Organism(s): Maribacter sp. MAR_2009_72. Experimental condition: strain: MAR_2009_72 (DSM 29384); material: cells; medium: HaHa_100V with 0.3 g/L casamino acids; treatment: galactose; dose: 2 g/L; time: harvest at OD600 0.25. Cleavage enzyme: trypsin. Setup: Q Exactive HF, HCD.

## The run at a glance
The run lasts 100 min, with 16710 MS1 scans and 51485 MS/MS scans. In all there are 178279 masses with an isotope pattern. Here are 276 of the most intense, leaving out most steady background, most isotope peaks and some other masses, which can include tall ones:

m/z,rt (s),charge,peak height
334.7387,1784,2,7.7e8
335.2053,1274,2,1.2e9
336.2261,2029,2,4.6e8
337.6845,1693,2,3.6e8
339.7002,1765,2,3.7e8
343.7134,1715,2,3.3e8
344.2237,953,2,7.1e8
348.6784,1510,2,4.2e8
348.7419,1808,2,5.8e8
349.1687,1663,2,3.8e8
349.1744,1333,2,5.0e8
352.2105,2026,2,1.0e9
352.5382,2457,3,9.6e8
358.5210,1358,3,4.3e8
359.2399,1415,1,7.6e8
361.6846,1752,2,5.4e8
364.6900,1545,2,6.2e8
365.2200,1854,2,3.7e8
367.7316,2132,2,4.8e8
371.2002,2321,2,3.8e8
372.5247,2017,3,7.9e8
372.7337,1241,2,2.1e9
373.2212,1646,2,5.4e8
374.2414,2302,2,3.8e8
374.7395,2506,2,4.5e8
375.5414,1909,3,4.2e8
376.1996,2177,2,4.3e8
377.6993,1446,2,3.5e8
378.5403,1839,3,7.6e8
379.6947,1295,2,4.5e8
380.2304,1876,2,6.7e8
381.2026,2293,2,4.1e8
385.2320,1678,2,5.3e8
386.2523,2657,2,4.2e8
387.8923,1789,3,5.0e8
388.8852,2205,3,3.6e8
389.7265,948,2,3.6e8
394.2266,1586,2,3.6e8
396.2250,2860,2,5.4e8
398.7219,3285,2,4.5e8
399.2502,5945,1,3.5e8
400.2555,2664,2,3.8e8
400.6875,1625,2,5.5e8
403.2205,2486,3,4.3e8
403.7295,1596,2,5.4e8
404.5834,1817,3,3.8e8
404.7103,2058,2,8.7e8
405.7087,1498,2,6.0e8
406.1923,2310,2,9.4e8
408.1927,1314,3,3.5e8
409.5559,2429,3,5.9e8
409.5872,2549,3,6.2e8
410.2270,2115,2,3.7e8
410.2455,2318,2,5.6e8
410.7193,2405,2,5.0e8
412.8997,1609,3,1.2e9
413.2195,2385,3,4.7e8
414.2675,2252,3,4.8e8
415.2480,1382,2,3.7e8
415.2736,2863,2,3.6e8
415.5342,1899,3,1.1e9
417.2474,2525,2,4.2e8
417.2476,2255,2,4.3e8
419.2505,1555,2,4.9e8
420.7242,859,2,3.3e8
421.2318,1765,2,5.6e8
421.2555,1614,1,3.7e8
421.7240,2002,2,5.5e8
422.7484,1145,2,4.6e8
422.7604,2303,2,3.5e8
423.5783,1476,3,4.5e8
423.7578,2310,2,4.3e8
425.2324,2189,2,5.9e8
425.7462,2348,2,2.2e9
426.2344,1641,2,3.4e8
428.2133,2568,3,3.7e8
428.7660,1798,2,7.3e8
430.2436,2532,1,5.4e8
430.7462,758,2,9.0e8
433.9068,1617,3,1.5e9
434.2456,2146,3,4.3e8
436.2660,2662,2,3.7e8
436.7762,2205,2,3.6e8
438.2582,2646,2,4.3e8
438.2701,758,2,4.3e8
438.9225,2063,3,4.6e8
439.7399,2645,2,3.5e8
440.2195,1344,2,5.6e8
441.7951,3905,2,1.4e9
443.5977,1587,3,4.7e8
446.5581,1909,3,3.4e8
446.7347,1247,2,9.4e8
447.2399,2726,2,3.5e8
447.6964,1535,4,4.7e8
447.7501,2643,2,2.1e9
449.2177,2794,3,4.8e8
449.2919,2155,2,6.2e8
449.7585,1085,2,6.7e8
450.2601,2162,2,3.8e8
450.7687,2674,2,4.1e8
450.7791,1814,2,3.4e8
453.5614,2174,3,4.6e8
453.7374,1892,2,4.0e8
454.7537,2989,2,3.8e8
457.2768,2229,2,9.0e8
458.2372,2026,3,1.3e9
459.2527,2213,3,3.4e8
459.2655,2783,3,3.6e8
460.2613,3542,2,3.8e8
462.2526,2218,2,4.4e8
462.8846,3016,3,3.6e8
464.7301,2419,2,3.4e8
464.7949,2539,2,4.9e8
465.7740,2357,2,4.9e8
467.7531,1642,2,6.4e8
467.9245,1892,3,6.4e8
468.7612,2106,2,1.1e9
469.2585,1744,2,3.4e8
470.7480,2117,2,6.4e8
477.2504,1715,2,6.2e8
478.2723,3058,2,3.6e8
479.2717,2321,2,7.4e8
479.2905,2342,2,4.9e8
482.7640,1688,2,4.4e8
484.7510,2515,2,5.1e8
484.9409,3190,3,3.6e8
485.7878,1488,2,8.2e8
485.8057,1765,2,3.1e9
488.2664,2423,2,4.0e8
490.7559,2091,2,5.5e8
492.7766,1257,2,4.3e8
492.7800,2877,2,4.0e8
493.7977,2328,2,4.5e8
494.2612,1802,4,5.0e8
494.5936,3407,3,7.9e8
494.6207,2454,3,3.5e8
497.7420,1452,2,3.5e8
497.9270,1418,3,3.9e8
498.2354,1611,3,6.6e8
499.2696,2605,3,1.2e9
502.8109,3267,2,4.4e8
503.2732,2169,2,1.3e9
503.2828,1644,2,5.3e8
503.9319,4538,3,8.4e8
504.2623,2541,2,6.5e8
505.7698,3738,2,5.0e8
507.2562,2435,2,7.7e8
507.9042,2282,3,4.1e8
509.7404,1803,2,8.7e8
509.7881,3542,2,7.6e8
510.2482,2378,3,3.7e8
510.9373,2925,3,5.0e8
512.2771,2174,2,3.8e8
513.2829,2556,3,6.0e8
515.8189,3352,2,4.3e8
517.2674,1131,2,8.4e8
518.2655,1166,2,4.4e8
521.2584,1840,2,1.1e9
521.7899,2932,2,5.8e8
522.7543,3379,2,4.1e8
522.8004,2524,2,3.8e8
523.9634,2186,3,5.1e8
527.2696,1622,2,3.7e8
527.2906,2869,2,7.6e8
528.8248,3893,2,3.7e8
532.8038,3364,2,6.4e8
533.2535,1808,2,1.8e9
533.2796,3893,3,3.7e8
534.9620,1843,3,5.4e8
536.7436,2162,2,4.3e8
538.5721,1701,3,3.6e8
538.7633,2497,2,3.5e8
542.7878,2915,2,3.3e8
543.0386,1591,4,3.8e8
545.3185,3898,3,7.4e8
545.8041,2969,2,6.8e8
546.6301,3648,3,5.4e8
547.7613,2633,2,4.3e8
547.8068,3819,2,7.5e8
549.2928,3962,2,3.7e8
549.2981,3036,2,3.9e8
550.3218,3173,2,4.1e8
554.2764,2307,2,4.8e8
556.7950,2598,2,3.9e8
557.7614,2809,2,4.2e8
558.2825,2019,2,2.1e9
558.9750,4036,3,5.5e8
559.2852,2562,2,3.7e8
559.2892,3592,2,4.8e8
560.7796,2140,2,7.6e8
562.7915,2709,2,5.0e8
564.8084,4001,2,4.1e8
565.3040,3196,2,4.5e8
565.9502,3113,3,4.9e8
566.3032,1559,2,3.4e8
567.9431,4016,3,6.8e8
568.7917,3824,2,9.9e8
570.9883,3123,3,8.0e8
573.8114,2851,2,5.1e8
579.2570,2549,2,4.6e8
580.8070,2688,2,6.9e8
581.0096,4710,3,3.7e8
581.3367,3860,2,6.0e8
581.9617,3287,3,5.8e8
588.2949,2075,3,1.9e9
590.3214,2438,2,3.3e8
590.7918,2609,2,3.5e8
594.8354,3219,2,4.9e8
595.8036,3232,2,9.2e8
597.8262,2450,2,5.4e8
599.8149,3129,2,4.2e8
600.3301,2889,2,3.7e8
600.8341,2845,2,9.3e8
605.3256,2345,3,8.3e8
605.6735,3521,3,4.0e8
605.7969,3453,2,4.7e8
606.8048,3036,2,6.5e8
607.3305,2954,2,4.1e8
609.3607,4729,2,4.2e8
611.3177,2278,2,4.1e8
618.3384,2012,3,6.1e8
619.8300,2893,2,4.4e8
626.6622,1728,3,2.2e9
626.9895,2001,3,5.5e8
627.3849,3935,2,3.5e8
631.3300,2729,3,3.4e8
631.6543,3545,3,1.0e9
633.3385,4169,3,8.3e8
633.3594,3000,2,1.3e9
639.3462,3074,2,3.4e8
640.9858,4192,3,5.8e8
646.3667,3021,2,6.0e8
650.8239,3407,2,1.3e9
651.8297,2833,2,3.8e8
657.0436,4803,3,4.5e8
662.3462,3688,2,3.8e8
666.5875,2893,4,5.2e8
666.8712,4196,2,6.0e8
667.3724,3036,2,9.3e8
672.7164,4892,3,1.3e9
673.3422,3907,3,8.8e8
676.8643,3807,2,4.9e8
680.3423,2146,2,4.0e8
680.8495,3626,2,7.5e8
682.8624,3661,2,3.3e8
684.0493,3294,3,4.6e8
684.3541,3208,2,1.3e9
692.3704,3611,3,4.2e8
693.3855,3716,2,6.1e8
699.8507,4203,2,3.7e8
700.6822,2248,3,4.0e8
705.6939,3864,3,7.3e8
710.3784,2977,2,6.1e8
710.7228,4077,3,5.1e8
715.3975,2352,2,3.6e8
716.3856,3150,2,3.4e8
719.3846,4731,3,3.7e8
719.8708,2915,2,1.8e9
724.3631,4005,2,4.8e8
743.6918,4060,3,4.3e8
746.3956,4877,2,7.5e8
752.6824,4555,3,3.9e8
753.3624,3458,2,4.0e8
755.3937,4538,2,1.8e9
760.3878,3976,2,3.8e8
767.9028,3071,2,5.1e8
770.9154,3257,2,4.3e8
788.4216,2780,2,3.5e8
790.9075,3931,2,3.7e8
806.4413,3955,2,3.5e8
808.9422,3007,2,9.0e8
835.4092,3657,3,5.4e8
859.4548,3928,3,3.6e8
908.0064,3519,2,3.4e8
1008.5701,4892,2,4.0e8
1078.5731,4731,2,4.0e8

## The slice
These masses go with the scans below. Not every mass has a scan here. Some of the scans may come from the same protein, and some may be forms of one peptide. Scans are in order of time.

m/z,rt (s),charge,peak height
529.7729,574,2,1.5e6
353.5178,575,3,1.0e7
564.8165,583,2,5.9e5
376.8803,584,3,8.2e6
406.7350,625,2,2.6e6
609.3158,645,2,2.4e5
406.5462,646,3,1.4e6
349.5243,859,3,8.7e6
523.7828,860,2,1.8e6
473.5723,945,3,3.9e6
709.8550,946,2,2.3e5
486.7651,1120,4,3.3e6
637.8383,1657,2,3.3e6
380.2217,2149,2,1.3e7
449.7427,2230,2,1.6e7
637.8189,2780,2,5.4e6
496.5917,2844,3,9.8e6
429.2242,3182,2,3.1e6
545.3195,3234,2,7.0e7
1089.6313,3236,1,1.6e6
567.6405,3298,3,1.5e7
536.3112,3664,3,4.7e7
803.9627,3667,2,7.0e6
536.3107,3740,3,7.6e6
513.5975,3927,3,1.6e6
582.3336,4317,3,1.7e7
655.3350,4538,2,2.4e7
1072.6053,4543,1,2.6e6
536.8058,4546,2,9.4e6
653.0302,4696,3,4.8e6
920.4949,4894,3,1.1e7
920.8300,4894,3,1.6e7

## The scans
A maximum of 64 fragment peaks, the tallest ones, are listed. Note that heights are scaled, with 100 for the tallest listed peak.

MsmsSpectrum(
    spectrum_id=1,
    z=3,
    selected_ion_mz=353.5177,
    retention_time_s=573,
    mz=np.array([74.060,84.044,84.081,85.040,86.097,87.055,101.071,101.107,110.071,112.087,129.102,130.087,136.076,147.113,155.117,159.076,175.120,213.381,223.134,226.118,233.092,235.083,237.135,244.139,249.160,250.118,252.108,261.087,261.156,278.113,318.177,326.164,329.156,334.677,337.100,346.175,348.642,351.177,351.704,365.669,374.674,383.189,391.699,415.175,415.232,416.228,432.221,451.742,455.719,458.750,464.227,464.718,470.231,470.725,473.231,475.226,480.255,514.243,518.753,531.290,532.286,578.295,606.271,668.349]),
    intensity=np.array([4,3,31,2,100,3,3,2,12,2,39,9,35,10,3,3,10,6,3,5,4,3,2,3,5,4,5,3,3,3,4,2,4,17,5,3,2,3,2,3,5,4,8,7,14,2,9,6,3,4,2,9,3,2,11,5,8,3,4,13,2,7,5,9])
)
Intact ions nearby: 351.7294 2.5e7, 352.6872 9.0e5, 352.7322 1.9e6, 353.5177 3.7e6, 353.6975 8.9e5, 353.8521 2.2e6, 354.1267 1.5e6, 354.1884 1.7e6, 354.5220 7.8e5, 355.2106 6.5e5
Annotated peaks: 147.113 is y1, 74.060 is y1 2+, 261.156 is y2, 318.177 is y3, 432.221 is y4, 531.290 is y5, 668.349 is y6, 334.677 is y6 2+, 391.699 is y7 2+, 473.231 is y8 2+, 129.102 is y1-H2O, 130.087 is y1-NH3, 326.164 is y6-NH3 2+, 383.189 is y7-NH3 2+, 464.718 is y8-NH3 2+, 249.160 is a2, 237.135 is internal HV, 250.118 is internal YN-CO, 252.108 is internal NH, 278.113 is internal YN, 351.177 is internal NHV, 415.175 is internal YNH, 514.243 is internal YNHV, 84.081 is imm(K-NH3), 86.097 is imm(L/I), 87.055 is imm(N), 101.107 is imm(K), 110.071 is imm(H), 136.076 is imm(Y)
Potential peptides:
1. IYNHVNGNK [0.99]

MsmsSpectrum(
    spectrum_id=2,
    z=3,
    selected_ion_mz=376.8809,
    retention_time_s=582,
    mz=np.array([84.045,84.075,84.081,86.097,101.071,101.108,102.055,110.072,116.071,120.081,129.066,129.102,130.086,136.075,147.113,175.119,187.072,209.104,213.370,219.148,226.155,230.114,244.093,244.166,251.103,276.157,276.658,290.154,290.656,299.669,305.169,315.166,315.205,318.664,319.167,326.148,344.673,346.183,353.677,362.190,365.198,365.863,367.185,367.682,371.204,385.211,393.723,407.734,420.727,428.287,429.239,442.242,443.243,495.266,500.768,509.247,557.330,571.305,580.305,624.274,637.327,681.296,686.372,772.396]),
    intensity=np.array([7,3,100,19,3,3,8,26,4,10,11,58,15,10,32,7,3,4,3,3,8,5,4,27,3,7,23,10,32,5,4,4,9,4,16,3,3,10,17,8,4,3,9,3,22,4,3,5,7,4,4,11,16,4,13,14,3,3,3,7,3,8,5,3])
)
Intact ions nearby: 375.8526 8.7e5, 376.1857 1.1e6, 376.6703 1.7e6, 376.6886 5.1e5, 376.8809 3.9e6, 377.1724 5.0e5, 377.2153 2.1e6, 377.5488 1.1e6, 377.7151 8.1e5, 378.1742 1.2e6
Annotated peaks: 147.113 is y1, 244.166 is y2, 315.205 is y3, 428.287 is y4, 557.330 is y5, 686.372 is y6, 407.734 is y7 2+, 500.768 is y9 2+, 315.166 is b3, 129.102 is y1-H2O, 130.086 is y1-NH3, 226.155 is y2-H2O, 101.108 is a1, 371.204 is precursor-NH3 3+, 84.045 is imm(E-H2O), 84.081 is imm(K-NH3), 86.097 is imm(L/I), 102.055 is imm(E)
Potential peptides:
1. KGEKEELAPK [0.99]

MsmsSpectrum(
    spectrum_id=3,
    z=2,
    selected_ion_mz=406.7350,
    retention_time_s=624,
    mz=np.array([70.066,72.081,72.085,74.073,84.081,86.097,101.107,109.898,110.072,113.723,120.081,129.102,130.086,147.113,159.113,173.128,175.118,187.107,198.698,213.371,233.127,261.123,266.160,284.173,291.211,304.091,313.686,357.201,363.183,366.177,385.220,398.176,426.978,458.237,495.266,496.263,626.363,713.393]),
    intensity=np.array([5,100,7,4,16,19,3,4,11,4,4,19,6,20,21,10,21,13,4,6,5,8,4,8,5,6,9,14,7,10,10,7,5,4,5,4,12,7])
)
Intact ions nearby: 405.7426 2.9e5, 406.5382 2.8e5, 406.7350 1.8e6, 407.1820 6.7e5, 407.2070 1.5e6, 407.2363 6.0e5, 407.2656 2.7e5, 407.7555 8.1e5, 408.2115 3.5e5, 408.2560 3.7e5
Annotated peaks: 147.113 is y1, 284.173 is y2, 385.220 is y3, 626.363 is y5, 313.686 is y5 2+, 713.393 is y6, 357.201 is y6 2+, 187.107 is b2, 129.102 is y1-H2O, 130.086 is y1-NH3, 266.160 is y2-H2O, 495.266 is y4-H2O, 159.113 is a2, 72.081 is imm(V), 84.081 is imm(K-NH3), 86.097 is imm(L/I), 101.107 is imm(K), 110.072 is imm(H)
Potential peptides:
1. VSLQTHK [0.99]

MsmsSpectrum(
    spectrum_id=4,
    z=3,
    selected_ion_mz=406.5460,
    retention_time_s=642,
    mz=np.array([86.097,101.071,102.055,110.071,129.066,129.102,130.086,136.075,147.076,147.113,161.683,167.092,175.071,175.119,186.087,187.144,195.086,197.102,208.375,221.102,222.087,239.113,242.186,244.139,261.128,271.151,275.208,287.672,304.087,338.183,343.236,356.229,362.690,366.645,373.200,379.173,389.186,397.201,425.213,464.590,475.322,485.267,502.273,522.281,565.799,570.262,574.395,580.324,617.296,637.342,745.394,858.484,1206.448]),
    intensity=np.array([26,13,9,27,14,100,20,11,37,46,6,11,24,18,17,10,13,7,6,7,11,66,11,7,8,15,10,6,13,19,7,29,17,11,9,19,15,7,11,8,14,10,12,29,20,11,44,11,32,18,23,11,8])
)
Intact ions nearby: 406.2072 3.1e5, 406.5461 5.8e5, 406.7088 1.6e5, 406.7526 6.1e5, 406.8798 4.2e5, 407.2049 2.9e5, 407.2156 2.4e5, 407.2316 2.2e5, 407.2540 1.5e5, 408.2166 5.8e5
Annotated peaks: 175.119 is y1, 502.273 is y4, 617.296 is y5, 745.394 is y6, 373.200 is y6 2+, 858.484 is y7, 522.281 is y9 2+, 565.799 is y10 2+, 175.071 is b2, 271.151 is y2-H2O, 147.076 is a2, 86.097 is imm(L/I), 101.071 is imm(Q)
Potential peptides:
1. SSGQIKDVNNR [0.99]

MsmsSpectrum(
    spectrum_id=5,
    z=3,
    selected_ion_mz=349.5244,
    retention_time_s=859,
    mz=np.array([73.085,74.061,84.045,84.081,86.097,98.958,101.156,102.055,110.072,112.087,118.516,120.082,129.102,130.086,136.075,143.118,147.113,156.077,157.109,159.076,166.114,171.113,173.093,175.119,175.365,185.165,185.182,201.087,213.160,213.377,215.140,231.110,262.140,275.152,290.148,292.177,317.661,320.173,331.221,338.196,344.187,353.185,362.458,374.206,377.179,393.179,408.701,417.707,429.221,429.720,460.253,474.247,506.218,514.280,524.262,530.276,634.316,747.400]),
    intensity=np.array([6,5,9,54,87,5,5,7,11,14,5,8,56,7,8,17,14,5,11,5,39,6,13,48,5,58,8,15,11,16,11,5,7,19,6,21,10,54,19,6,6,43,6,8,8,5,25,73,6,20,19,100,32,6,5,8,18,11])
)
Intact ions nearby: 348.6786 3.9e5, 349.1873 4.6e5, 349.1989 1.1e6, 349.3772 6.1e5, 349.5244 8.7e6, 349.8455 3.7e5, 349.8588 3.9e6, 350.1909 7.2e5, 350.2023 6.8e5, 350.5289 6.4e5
Annotated peaks: 175.119 is y1, 290.148 is y2, 377.179 is y3, 506.218 is y4, 634.316 is y5, 317.661 is y5 2+, 747.400 is y6, 374.206 is y6 2+, 474.247 is y8 2+, 171.113 is b2, 157.109 is y1-H2O, 429.720 is y7-H2O 2+, 143.118 is a2, 84.045 is imm(E-H2O), 84.081 is imm(K-NH3), 86.097 is imm(L/I), 102.055 is imm(E), 112.087 is imm(R-NH3)
Potential peptides:
1. VAELKESDR [0.90]
2. VLEGTTDRR [0.05]
Different peptides fit this precursor.

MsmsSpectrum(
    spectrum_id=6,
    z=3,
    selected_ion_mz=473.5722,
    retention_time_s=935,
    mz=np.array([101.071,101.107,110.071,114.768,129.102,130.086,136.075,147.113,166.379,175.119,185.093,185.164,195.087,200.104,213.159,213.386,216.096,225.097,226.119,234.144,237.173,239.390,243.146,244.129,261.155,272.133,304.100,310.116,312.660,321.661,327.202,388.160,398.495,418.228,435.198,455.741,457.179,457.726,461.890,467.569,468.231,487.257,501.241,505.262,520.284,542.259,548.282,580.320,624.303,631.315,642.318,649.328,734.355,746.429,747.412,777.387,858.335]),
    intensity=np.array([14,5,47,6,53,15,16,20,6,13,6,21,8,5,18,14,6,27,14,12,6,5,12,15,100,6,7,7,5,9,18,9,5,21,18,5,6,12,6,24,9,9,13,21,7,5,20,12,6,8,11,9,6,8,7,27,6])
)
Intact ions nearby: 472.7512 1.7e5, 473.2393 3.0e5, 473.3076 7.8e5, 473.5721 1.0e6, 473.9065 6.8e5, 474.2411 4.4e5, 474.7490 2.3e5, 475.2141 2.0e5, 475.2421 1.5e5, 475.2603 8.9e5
Annotated peaks: 147.113 is y1, 234.144 is y2, 418.228 is y4, 505.262 is y5, 642.318 is y6, 321.661 is y6 2+, 272.133 is b2, 435.198 is b3, 548.282 is b4, 649.328 is b5, 777.387 is b6, 457.726 is b7 2+, 501.241 is b8 2+, 129.102 is y1-H2O, 130.086 is y1-NH3, 244.129 is y5-H2O 2+, 624.303 is y6-H2O, 312.660 is y6-H2O 2+, 631.315 is b5-H2O, 520.284 is a4, 467.569 is precursor-H2O 3+, 185.093 is internal SP, 225.097 is internal HS, 101.071 is imm(Q), 101.107 is imm(K), 110.071 is imm(H), 136.075 is imm(Y)
Potential peptides:
1. RDYITQHSPSSK [0.99]

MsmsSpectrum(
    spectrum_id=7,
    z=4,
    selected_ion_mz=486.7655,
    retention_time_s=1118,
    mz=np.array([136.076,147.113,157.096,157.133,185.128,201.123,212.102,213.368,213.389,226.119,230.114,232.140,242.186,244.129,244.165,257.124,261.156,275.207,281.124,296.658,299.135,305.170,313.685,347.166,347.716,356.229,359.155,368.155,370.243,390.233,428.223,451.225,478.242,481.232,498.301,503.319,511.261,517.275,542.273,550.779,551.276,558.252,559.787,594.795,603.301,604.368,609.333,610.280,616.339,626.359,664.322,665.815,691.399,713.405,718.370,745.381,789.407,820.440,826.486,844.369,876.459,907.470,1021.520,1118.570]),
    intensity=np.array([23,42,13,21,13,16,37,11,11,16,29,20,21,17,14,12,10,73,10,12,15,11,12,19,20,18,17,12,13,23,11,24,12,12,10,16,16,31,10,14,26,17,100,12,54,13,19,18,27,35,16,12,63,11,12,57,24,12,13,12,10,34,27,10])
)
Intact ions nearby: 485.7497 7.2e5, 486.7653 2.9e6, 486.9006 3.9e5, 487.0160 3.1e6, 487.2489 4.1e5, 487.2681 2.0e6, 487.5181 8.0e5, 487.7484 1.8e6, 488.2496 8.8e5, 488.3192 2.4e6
Annotated peaks: 147.113 is y1, 275.207 is y2, 390.233 is y3, 503.319 is y4, 604.368 is y5, 691.399 is y6, 820.440 is y7, 907.470 is y8, 1021.520 is y9, 511.261 is y9 2+, 1118.570 is y10, 559.787 is y10 2+, 603.301 is y11 2+, 242.186 is b2, 370.243 is b3, 498.301 is b4, 626.359 is b5, 313.685 is b5 2+, 826.486 is b7, 550.779 is y10-H2O 2+, 551.276 is y10-NH3 2+, 594.795 is y11-NH3 2+, 609.333 is b5-NH3, 305.170 is b5-NH3 2+, 201.123 is internal IS, 212.102 is internal PN, 244.129 is internal DK, 257.124 is internal QQ, 281.124 is internal SPN-H2O, 299.135 is internal SPN
Potential peptides:
1. LKQQQISPNSESTIDKK [0.99]

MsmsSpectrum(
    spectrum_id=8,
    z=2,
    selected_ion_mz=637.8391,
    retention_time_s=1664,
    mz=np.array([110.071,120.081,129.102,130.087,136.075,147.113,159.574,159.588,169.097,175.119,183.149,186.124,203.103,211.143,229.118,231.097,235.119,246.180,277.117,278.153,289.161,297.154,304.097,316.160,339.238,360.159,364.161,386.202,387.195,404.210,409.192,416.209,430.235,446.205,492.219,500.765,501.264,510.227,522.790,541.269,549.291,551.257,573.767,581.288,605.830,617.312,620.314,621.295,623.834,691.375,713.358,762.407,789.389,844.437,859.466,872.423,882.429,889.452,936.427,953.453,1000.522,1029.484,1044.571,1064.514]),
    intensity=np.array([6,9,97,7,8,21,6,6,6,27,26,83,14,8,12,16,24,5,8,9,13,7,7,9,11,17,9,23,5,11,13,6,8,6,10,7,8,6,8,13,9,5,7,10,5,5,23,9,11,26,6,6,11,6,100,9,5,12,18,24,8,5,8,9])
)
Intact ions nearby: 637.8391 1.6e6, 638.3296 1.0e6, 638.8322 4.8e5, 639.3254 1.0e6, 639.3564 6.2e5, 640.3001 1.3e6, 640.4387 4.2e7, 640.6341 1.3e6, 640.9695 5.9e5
Annotated peaks: 147.113 is y1, 246.180 is y2, 691.375 is y6, 762.407 is y7, 859.466 is y8, 430.235 is y8 2+, 1044.571 is y10, 522.790 is y10 2+, 231.097 is b2, 416.209 is b4, 882.429 is b9, 1029.484 is b10, 129.102 is y1-H2O, 130.087 is y1-NH3, 203.103 is a2, 446.205 is internal PNSF, 120.081 is imm(F)
Potential peptides:
1. TEGKPAPNSFVK [0.99]

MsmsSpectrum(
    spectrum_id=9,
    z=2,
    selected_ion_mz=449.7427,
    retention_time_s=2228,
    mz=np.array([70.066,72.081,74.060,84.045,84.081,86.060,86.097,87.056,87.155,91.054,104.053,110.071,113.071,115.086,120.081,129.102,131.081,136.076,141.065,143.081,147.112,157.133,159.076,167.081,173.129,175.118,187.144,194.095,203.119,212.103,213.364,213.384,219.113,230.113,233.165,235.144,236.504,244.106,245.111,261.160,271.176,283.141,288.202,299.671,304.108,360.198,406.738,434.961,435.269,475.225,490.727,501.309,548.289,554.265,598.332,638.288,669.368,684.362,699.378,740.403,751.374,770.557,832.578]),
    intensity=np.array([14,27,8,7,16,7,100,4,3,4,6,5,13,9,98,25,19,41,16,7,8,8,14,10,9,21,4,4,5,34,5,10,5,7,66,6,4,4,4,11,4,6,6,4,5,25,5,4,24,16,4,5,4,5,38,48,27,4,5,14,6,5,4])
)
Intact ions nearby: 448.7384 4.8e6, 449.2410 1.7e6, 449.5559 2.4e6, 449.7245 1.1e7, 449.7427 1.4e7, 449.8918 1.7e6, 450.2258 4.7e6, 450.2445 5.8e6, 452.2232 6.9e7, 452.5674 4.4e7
Annotated peaks: 175.118 is y1, 288.202 is y2, 435.269 is y3, 598.332 is y4, 299.671 is y4 2+, 669.368 is y5, 740.403 is y6, 159.076 is b2, 230.113 is b3, 271.176 is y2-NH3, 141.065 is b2-H2O, 212.103 is b3-H2O, 283.141 is b4-H2O, 131.081 is a2, 115.086 is internal AA-CO, 143.081 is internal AA, 74.060 is imm(T), 86.097 is imm(L/I), 120.081 is imm(F), 136.076 is imm(Y)
Potential peptides:
1. GTAAYFIR [0.99]
Probably mixed in: FLYDANR/2 at m/z 449.72, with 261.160 is b2, 360.198 is y3, 475.225 is y4, 638.288 is y5, 751.374 is y6

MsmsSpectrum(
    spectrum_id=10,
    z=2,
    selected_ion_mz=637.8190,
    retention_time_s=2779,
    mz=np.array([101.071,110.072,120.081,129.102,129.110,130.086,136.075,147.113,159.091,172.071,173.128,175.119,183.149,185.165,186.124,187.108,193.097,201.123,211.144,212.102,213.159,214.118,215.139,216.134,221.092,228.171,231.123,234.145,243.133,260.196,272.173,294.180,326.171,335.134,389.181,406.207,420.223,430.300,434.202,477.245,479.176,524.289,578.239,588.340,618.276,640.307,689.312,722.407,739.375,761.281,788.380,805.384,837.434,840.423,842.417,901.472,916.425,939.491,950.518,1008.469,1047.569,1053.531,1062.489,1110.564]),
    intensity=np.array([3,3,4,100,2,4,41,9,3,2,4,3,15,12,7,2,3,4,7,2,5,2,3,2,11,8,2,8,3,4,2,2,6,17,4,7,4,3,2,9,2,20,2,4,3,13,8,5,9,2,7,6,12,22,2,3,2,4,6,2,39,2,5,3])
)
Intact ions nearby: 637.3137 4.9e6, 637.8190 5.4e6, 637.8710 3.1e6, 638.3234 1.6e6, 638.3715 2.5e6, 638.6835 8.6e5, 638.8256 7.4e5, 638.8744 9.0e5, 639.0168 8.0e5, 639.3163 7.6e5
Annotated peaks: 147.113 is y1, 234.145 is y2, 420.223 is y3, 477.245 is y4, 640.307 is y5, 739.375 is y6, 840.423 is y7, 939.491 is y8, 1053.531 is y9, 1110.564 is y10, 221.092 is b2, 335.134 is b3, 434.202 is b4, 129.102 is y1-H2O, 130.086 is y1-NH3, 216.134 is y2-H2O, 193.097 is a2, 406.207 is a4, 136.075 is imm(Y), 159.091 is imm(W)
Potential peptides:
1. YGNVTVYGWSK as its M+1 isotope [0.90]

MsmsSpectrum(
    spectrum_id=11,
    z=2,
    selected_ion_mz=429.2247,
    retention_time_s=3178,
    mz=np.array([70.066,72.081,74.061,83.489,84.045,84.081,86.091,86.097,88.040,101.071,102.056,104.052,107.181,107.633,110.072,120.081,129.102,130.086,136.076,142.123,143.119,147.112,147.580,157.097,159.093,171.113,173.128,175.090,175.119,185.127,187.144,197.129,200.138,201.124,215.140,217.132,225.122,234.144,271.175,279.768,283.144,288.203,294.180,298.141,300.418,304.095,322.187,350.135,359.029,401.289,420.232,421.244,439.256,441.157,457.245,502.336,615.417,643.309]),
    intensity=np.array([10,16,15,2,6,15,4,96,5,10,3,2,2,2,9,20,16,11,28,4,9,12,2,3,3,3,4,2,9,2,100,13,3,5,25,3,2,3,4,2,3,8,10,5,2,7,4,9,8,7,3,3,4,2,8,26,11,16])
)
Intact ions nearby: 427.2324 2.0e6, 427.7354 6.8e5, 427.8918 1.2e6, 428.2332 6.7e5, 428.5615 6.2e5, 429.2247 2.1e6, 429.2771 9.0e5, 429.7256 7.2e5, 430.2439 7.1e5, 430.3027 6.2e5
Annotated peaks: 147.112 is y1, 294.180 is y2, 457.245 is y3, 643.309 is y5, 215.140 is b2, 129.102 is y1-H2O, 130.086 is y1-NH3, 197.129 is b2-H2O, 74.061 is a1, 187.144 is a2, 185.127 is internal IA, 350.135 is internal ADY, 84.081 is imm(K-NH3), 86.097 is imm(L/I), 88.040 is imm(D), 120.081 is imm(F), 136.076 is imm(Y)
Potential peptides:
1. TIADYFK [0.90]

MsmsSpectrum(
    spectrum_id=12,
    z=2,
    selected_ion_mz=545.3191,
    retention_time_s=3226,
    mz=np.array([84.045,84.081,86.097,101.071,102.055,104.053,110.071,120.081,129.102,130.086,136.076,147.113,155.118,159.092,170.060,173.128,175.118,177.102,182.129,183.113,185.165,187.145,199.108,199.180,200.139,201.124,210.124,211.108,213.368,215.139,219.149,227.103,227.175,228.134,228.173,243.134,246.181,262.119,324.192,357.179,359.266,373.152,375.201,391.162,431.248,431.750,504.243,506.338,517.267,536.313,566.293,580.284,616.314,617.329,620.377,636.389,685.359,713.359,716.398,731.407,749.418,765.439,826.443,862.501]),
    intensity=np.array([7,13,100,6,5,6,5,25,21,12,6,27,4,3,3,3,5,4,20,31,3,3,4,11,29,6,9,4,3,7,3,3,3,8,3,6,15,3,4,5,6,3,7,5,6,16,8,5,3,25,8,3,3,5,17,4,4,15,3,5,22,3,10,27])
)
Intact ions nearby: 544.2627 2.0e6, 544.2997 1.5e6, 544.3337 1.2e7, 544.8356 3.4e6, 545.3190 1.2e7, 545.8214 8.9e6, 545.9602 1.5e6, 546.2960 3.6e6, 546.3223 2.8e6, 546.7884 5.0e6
Annotated peaks: 147.113 is y1, 246.181 is y2, 359.266 is y3, 506.338 is y4, 620.377 is y5, 749.418 is y6, 862.501 is y7, 431.750 is y7 2+, 228.134 is b2, 129.102 is y1-H2O, 130.086 is y1-NH3, 228.173 is y2-H2O, 731.407 is y6-H2O, 210.124 is b2-H2O, 211.108 is b2-NH3, 324.192 is b3-NH3, 566.293 is b5-H2O, 713.359 is b6-H2O, 826.443 is b7-H2O, 101.071 is a1, 200.139 is a2, 536.313 is precursor-H2O 2+, 215.139 is internal LE-CO, 243.134 is internal LE, 262.119 is internal NF, 357.179 is internal LEN, 373.152 is internal ENF-H2O, 375.201 is internal NFL, 391.162 is internal ENF, 504.243 is internal LENF, 84.045 is imm(E-H2O), 84.081 is imm(K-NH3), 86.097 is imm(L/I), 102.055 is imm(E), 120.081 is imm(F)
Potential peptides:
1. QVLENFLVK [0.99]

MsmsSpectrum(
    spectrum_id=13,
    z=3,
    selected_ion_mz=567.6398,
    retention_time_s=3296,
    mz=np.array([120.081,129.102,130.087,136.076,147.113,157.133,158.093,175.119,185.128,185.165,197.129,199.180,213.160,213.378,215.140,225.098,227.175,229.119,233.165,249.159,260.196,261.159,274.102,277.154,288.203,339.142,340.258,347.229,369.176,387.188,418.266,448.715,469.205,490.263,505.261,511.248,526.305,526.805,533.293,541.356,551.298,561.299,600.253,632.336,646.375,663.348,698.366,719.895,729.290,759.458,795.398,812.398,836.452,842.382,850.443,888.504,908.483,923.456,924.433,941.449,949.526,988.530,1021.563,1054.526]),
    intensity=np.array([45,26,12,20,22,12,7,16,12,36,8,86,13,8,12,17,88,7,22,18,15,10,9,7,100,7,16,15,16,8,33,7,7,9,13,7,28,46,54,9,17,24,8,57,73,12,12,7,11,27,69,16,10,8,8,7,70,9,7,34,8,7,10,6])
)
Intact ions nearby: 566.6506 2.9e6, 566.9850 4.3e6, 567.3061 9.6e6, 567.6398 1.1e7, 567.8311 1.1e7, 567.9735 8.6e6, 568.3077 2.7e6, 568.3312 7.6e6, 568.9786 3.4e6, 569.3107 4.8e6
Annotated peaks: 147.113 is y1, 260.196 is y2, 347.229 is y3, 418.266 is y4, 533.293 is y5, 646.375 is y6, 759.458 is y7, 888.504 is y8, 632.336 is y11 2+, 213.160 is b2, 551.298 is b5, 698.366 is b6, 812.398 is b7, 941.449 is b8, 1054.526 is b9, 129.102 is y1-H2O, 130.087 is y1-NH3, 185.165 is a2, 561.299 is precursor-H2O 3+, 274.102 is internal DAS, 339.142 is internal SHN, 387.188 is internal IDAS, 120.081 is imm(F)
Potential peptides:
1. VLSHNFNELIDASIK as its M+1 isotope [0.99]

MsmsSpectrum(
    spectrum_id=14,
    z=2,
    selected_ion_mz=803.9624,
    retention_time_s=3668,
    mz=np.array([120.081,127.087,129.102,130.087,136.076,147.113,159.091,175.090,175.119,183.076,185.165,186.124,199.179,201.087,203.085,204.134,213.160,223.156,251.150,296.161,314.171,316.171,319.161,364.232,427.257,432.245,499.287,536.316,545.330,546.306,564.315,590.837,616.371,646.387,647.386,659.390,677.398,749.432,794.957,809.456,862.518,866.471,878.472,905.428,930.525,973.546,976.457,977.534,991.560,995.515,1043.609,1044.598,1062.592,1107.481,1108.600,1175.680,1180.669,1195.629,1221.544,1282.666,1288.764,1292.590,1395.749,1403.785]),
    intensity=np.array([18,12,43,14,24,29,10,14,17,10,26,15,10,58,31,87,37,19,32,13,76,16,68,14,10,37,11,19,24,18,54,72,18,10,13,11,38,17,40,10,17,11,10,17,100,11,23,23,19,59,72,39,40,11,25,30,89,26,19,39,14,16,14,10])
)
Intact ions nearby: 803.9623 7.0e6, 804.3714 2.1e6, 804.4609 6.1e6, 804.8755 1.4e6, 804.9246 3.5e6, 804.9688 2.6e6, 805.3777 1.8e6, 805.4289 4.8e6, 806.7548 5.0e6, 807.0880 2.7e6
Annotated peaks: 147.113 is y1, 204.134 is y2, 319.161 is y3, 432.245 is y4, 545.330 is y5, 616.371 is y6, 930.525 is y9, 1043.609 is y10, 1180.669 is y11, 590.837 is y11 2+, 647.386 is y12 2+, 201.087 is b2, 314.171 is b3, 427.257 is b4, 564.315 is b5, 677.398 is b6, 878.472 is b8, 991.560 is b9, 1062.592 is b10, 1175.680 is b11, 1288.764 is b12, 1403.785 is b13, 129.102 is y1-H2O, 130.087 is y1-NH3, 186.124 is y2-H2O, 183.076 is b2-H2O, 296.161 is b3-H2O, 546.306 is b5-H2O, 659.390 is b6-H2O, 973.546 is b9-H2O, 536.316 is a5, 794.957 is precursor-H2O 2+, 223.156 is internal IH-CO, 251.150 is internal IH, 364.232 is internal LIH
Potential peptides:
1. EALIHISNLALIDGK [0.99]

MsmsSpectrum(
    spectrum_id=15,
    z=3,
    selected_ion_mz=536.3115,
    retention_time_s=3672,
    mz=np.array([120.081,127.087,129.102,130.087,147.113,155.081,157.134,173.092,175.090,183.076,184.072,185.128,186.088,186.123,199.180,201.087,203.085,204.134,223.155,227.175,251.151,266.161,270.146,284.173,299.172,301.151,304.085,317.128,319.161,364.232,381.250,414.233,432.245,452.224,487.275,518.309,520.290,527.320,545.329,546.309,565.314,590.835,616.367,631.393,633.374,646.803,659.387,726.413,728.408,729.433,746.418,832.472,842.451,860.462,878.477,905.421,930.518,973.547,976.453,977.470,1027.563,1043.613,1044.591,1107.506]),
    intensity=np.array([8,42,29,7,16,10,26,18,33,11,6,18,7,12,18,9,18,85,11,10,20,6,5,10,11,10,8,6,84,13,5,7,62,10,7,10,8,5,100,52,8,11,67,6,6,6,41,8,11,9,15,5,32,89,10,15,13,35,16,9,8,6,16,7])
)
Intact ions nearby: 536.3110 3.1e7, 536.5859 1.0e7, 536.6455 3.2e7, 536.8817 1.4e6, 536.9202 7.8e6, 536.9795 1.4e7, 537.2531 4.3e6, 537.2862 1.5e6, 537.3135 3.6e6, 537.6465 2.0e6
The same neutral mass as scan 14, at another charge and at about the same time. Shared peaks include scan 14's y2, y3, y4, y5, y6, y9, y10 and y11 2+.
Annotated peaks: 147.113 is y1, 204.134 is y2, 319.161 is y3, 432.245 is y4, 545.329 is y5, 616.367 is y6, 930.518 is y9, 1043.613 is y10, 590.835 is y11 2+, 201.087 is b2, 878.477 is b8, 129.102 is y1-H2O, 130.087 is y1-NH3, 186.123 is y2-H2O, 301.151 is y3-H2O, 414.233 is y4-H2O, 527.320 is y5-H2O, 183.076 is b2-H2O, 546.309 is b5-H2O, 659.387 is b6-H2O, 746.418 is b7-H2O, 860.462 is b8-H2O, 973.547 is b9-H2O, 487.275 is b9-H2O 2+, 1044.591 is b10-H2O, 173.092 is a2, 157.134 is internal AL-CO, 185.128 is internal AL, 199.180 is internal LI-CO, 223.155 is internal IH-CO, 227.175 is internal LI, 251.151 is internal IH, 299.172 is internal NLA, 364.232 is internal LIH, 452.224 is internal HISN
Potential peptides:
1. EALIHISNLALIDGK [0.99]

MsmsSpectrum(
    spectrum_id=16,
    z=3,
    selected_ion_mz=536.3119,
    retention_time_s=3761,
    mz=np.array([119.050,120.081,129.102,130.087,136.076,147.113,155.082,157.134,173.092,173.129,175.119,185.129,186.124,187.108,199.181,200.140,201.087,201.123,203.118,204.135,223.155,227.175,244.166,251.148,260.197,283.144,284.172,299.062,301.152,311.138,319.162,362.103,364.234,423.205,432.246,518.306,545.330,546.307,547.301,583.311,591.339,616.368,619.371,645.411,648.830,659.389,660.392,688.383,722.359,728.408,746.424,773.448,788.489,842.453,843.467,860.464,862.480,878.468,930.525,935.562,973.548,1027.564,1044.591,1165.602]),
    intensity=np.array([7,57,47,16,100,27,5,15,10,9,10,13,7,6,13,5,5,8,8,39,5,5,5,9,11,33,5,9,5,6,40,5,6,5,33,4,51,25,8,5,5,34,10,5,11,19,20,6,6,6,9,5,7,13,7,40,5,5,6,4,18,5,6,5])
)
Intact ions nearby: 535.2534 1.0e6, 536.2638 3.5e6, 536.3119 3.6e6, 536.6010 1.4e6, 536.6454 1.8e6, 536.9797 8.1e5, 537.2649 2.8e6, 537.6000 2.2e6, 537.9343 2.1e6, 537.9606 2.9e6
The same precursor as scan 15. Recurring here: that scan's b8, y1, y2, y3, y4, y5, y6 and y9.
Annotated peaks: 147.113 is y1, 204.135 is y2, 319.162 is y3, 432.246 is y4, 545.330 is y5, 616.368 is y6, 930.525 is y9, 201.087 is b2, 878.468 is b8, 129.102 is y1-H2O, 130.087 is y1-NH3, 186.124 is y2-H2O, 187.108 is y2-NH3, 301.152 is y3-H2O, 546.307 is b5-H2O, 659.389 is b6-H2O, 746.424 is b7-H2O, 860.464 is b8-H2O, 973.548 is b9-H2O, 1044.591 is b10-H2O, 173.092 is a2, 157.134 is internal AL-CO, 173.129 is internal IS-CO, 185.129 is internal AL, 199.181 is internal LI-CO, 201.123 is internal IS, 223.155 is internal IH-CO, 227.175 is internal LI, 251.148 is internal IH, 364.234 is internal LIH
Potential peptides:
1. EALIHISNLALIDGK [0.99]

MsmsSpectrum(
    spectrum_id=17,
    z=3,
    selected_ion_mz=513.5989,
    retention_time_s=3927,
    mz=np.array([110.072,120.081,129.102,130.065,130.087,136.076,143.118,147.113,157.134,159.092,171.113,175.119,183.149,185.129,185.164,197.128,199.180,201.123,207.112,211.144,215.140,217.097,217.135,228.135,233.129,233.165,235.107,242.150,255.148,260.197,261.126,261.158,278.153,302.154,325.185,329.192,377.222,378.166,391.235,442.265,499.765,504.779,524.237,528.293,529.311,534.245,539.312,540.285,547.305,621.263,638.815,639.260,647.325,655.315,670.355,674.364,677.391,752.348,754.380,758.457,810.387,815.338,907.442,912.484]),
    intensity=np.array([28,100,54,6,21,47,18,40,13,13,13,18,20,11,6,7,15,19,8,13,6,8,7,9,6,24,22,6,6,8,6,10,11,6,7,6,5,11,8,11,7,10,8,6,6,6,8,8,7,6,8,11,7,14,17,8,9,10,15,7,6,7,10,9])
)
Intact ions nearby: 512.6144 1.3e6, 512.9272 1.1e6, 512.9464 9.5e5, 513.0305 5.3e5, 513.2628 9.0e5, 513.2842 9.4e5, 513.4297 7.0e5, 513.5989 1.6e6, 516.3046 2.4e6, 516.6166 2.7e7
Annotated peaks: 147.113 is y1, 278.153 is y2, 377.222 is y3, 540.285 is y4, 655.315 is y5, 754.380 is y6, 129.102 is y1-H2O, 130.087 is y1-NH3, 261.126 is y2-NH3, 325.185 is b3-H2O, 378.166 is internal VDY, 136.076 is imm(Y)
Potential peptides:
1. DKVTPMIVDYVMK [0.90]

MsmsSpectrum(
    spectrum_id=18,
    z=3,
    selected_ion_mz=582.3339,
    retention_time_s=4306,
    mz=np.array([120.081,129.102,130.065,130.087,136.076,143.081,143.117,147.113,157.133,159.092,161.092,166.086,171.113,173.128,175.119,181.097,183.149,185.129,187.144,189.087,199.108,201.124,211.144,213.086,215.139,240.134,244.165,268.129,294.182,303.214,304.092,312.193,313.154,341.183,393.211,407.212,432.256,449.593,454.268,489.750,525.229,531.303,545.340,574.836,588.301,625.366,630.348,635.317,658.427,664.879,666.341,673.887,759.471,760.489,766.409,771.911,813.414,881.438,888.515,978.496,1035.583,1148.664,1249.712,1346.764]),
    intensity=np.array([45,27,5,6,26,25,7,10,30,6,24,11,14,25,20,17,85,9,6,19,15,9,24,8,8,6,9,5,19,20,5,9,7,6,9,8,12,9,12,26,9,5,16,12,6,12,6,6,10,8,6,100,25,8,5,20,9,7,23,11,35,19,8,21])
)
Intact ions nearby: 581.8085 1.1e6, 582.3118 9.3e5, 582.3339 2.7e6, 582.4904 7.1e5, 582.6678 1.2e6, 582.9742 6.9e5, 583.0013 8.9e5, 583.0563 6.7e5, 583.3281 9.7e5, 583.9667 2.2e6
Annotated peaks: 175.119 is y1, 303.214 is y2, 432.256 is y3, 545.340 is y4, 658.427 is y5, 759.471 is y6, 888.515 is y7, 1035.583 is y8, 1148.664 is y9, 574.836 is y9 2+, 1249.712 is y10, 625.366 is y10 2+, 1346.764 is y11, 673.887 is y11 2+, 189.087 is b2, 664.879 is y11-H2O 2+, 268.129 is b3-H2O, 161.092 is a2, 171.113 is internal TP-CO, 181.097 is internal TP-H2O, 183.149 is internal PI-CO, 187.144 is internal TL-CO, 199.108 is internal TP, 211.144 is internal PI, 215.139 is internal TL, 294.182 is internal TPI-H2O, 312.193 is internal TPI, 588.301 is internal PTLFE, 120.081 is imm(F)
Potential peptides:
1. STPIPTLFETLIQ(+0.98)KR [0.99]

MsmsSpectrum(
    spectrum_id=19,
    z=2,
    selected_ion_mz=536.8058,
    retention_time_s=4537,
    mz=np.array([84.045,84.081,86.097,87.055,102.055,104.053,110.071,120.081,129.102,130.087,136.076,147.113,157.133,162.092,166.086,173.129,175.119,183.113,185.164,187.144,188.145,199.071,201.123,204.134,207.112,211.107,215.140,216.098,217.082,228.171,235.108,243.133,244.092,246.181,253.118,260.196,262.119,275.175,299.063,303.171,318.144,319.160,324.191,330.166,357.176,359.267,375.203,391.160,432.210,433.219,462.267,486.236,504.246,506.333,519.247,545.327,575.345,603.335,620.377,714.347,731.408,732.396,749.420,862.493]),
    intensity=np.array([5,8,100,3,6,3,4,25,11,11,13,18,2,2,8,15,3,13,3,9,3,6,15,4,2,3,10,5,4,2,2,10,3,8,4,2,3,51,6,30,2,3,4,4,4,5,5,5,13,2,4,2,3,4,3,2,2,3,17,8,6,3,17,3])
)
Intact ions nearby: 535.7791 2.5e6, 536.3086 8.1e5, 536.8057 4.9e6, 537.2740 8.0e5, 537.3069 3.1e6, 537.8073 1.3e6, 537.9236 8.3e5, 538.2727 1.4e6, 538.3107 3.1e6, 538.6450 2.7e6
Compared with scan 12, the neutral mass is about 17.03 Da lighter. Shared peaks include that scan's y1, y2, y3, y4, y5, y6 and y7. Moved by the same mass: that scan's b2 to 211.107.
Annotated peaks: 147.113 is y1, 246.181 is y2, 359.267 is y3, 506.333 is y4, 620.377 is y5, 749.420 is y6, 862.493 is y7, 211.107 is b2, 324.191 is b3, 714.347 is b6, 129.102 is y1-H2O, 130.087 is y1-NH3, 228.171 is y2-H2O, 731.408 is y6-H2O, 732.396 is y6-NH3, 84.045 is a1, 183.113 is a2, 215.140 is internal LE-CO, 216.098 is internal EN-CO, 243.133 is internal LE, 244.092 is internal EN, 262.119 is internal NF, 357.176 is internal LEN, 375.203 is internal NFL, 391.160 is internal ENF, 504.246 is internal LENF, 84.081 is imm(K-NH3), 86.097 is imm(L/I), 87.055 is imm(N), 102.055 is imm(E), 120.081 is imm(F)
Potential peptides:
1. (-17.03)-QVLENFLVK [0.99]

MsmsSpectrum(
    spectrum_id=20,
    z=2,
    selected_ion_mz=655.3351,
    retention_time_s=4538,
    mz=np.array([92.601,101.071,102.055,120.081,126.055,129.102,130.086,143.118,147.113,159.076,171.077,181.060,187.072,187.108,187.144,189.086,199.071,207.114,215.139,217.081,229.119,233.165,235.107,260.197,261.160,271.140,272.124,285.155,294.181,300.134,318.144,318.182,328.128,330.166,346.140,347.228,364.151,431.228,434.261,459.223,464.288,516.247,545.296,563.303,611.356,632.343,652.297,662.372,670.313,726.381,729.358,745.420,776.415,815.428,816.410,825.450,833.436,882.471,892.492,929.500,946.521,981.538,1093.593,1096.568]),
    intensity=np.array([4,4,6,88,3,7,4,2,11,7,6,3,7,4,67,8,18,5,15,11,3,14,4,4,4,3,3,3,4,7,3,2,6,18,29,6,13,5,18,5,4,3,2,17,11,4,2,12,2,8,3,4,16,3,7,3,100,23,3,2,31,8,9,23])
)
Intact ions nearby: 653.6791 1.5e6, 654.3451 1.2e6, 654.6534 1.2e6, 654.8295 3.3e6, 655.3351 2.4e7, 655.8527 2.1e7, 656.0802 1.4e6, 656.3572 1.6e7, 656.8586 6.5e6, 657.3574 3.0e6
Annotated peaks: 147.113 is y1, 260.197 is y2, 347.228 is y3, 434.261 is y4, 563.303 is y5, 662.372 is y6, 776.415 is y7, 833.436 is y8, 946.521 is y9, 1093.593 is y10, 217.081 is b2, 364.151 is b3, 129.102 is y1-H2O, 130.086 is y1-NH3, 545.296 is y5-H2O, 815.428 is y8-H2O, 816.410 is y8-NH3, 929.500 is y9-NH3, 199.071 is b2-H2O, 346.140 is b3-H2O, 459.223 is b4-H2O, 516.247 is b5-H2O, 729.358 is b7-H2O, 102.055 is a1, 189.086 is a2, 207.114 is internal SF-CO, 229.119 is internal VE, 233.165 is internal FL-CO, 235.107 is internal SF, 261.160 is internal FL, 271.140 is internal GNV, 285.155 is internal LGN, 318.182 is internal FLG, 120.081 is imm(F)
Potential peptides:
1. ESFLGNVESSLK [0.99]

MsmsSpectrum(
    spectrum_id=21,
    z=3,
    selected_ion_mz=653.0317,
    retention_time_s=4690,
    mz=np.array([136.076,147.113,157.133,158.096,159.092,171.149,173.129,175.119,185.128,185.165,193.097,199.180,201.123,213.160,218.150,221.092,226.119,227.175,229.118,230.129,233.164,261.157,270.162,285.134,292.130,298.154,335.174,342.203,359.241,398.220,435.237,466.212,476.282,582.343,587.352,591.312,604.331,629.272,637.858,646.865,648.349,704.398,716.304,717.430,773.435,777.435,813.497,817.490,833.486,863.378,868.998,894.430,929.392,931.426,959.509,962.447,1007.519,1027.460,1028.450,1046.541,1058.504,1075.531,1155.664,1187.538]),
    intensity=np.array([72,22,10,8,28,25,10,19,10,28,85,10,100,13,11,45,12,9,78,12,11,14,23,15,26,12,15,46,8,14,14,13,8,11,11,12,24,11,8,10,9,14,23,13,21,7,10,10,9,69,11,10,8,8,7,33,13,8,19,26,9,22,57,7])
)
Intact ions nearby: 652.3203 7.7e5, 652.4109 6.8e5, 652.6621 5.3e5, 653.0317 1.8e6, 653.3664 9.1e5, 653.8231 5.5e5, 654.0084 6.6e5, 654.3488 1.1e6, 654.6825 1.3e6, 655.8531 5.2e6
Annotated peaks: 147.113 is y1, 218.150 is y2, 604.331 is y6, 1155.664 is y11, 646.865 is y12 2+, 833.486 is y15 2+, 868.998 is y16 2+, 221.092 is b2, 292.130 is b3, 201.123 is y2-NH3, 637.858 is y12-H2O 2+, 193.097 is a2, 342.203 is internal DLL, 398.220 is internal LFH, 136.076 is imm(Y)
Potential peptides:
1. GYALLFHPDLLLGTDLAK [0.90]

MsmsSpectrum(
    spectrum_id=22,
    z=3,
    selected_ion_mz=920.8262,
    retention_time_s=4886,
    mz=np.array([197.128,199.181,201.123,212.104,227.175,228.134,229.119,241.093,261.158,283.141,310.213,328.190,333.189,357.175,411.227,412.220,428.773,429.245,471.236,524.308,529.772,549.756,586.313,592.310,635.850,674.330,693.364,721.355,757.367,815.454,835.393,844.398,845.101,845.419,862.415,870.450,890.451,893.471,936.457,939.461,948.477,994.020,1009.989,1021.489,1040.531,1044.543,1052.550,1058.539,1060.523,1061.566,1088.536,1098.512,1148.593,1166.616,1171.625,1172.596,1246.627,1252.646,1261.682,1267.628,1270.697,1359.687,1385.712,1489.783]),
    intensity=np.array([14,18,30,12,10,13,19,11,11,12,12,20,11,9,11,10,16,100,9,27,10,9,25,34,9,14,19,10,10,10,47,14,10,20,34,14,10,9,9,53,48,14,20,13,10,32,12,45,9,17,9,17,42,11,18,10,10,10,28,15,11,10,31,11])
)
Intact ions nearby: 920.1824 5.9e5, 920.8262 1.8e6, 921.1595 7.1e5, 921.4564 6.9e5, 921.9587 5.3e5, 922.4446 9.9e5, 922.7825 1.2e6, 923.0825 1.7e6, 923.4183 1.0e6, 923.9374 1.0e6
Annotated peaks: 429.245 is y4, 592.310 is y5, 721.355 is y6, 835.393 is y7, 948.477 is y8, 1061.566 is y9, 1148.593 is y10, 1261.682 is y11, 1489.783 is y13, 674.330 is b6, 862.415 is b8, 1058.539 is b10, 529.772 is b10 2+, 1171.625 is b11, 586.313 is b11 2+, 1270.697 is b12, 635.850 is b12 2+, 1385.712 is b13, 693.364 is b13 2+, 201.123 is y2-NH3, 412.220 is y4-NH3, 1044.543 is y9-NH3, 844.398 is b8-H2O, 471.236 is b9-H2O 2+, 1040.531 is b10-H2O, 197.128 is internal PV, 199.181 is internal II-CO, 212.104 is internal PN, 227.175 is internal II, 228.134 is internal LN, 229.119 is internal DI, 283.141 is internal PNA, 310.213 is internal PVL, 357.175 is internal LNE, 524.308 is internal PVLVD
Potential peptides:
1. STLKDESTPVLVDIISILNEYPNAK as its M+1 isotope [0.99]

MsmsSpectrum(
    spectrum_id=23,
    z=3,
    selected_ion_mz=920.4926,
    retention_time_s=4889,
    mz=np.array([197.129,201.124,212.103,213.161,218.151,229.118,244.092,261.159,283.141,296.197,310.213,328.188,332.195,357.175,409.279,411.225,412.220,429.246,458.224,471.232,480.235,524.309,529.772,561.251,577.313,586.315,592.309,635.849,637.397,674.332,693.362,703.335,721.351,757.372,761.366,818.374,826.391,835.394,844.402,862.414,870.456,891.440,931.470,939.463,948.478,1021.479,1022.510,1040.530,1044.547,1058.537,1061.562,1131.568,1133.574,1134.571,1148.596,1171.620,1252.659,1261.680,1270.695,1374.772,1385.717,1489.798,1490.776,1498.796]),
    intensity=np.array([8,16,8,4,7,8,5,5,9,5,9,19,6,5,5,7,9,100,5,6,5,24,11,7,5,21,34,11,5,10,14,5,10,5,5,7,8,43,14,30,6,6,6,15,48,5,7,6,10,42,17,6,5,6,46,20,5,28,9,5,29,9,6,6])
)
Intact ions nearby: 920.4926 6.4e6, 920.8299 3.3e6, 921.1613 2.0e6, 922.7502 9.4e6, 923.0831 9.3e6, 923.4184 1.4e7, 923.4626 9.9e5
Annotated peaks: 218.151 is y2, 332.195 is y3, 429.246 is y4, 592.309 is y5, 721.351 is y6, 835.394 is y7, 948.478 is y8, 1061.562 is y9, 1148.596 is y10, 1261.680 is y11, 1374.772 is y12, 1489.798 is y13, 674.332 is b6, 761.366 is b7, 862.414 is b8, 480.235 is b9 2+, 1058.537 is b10, 529.772 is b10 2+, 1171.620 is b11, 586.315 is b11 2+, 1270.695 is b12, 635.849 is b12 2+, 1385.717 is b13, 693.362 is b13 2+, 1498.796 is b14, 201.124 is y2-NH3, 412.220 is y4-NH3, 703.335 is y6-H2O, 818.374 is y7-NH3, 1131.568 is y10-NH3, 844.402 is b8-H2O, 471.232 is b9-H2O 2+, 1040.530 is b10-H2O, 577.313 is b11-H2O 2+, 197.129 is internal PV, 212.103 is internal PN, 213.161 is internal VL, 229.118 is internal DI, 244.092 is internal NE, 283.141 is internal PNA, 310.213 is internal PVL, 328.188 is internal LVD, 357.175 is internal LNE, 409.279 is internal PVLV, 524.309 is internal PVLVD
Potential peptides:
1. STLKDESTPVLVDIISILNEYPNAK [0.99]

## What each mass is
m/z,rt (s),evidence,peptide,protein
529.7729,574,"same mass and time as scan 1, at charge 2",IYNHVNGNK,-
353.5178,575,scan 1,IYNHVNGNK,-
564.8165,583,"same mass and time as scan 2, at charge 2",KGEKEELAPK,-
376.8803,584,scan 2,KGEKEELAPK,-
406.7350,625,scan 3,VSLQTHK,queE
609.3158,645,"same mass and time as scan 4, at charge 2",SSGQIKDVNNR,-
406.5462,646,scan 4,SSGQIKDVNNR,-
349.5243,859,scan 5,VAELKESDR,-
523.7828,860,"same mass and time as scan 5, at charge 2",VAELKESDR,-
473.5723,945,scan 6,RDYITQHSPSSK,-
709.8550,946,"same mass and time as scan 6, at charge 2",RDYITQHSPSSK,-
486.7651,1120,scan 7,LKQQQISPNSESTIDKK,-
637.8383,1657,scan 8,TEGKPAPNSFVK,-
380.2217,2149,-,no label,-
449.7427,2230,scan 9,GTAAYFIR,queE
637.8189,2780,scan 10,YGNVTVYGWSK as its M+1 isotope,-
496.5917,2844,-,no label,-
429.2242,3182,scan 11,TIADYFK,Helix-turn-helix domain-containing protein (A0ABY0UBA2)
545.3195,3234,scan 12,QVLENFLVK,-
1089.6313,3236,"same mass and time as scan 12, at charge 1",QVLENFLVK,-
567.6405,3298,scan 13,VLSHNFNELIDASIK as its M+1 isotope,-
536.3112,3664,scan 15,EALIHISNLALIDGK,-
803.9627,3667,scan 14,EALIHISNLALIDGK,-
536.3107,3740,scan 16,EALIHISNLALIDGK,-
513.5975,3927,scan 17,DKVTPMIVDYVMK,queE
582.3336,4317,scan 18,STPIPTLFETLIQ(+0.98)KR,-
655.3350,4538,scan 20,ESFLGNVESSLK,-
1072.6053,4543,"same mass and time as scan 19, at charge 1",(-17.03)-QVLENFLVK,-
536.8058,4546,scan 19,(-17.03)-QVLENFLVK,-
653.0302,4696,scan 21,GYALLFHPDLLLGTDLAK,Helix-turn-helix domain-containing protein (A0ABY0UBA2)
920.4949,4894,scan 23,STLKDESTPVLVDIISILNEYPNAK,-
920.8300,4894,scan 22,STLKDESTPVLVDIISILNEYPNAK as its M+1 isotope,-

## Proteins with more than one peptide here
- Scans 3, 9 and 17: 3 peptides of 7-carboxy-7-deazaguanine synthase (queE, A0A223V1T3, Maribacter cobaltidurans). These scans cover residues 33-40, 181-193 and 199-205 of its 210 residues.
- Scans 11 and 21: 2 peptides of Helix-turn-helix domain-containing protein (SAMN05192545_1312, A0ABY0UBA2, Maribacter dokdonensis). These scans cover residues 9-15 and 100-117 of its 304 residues.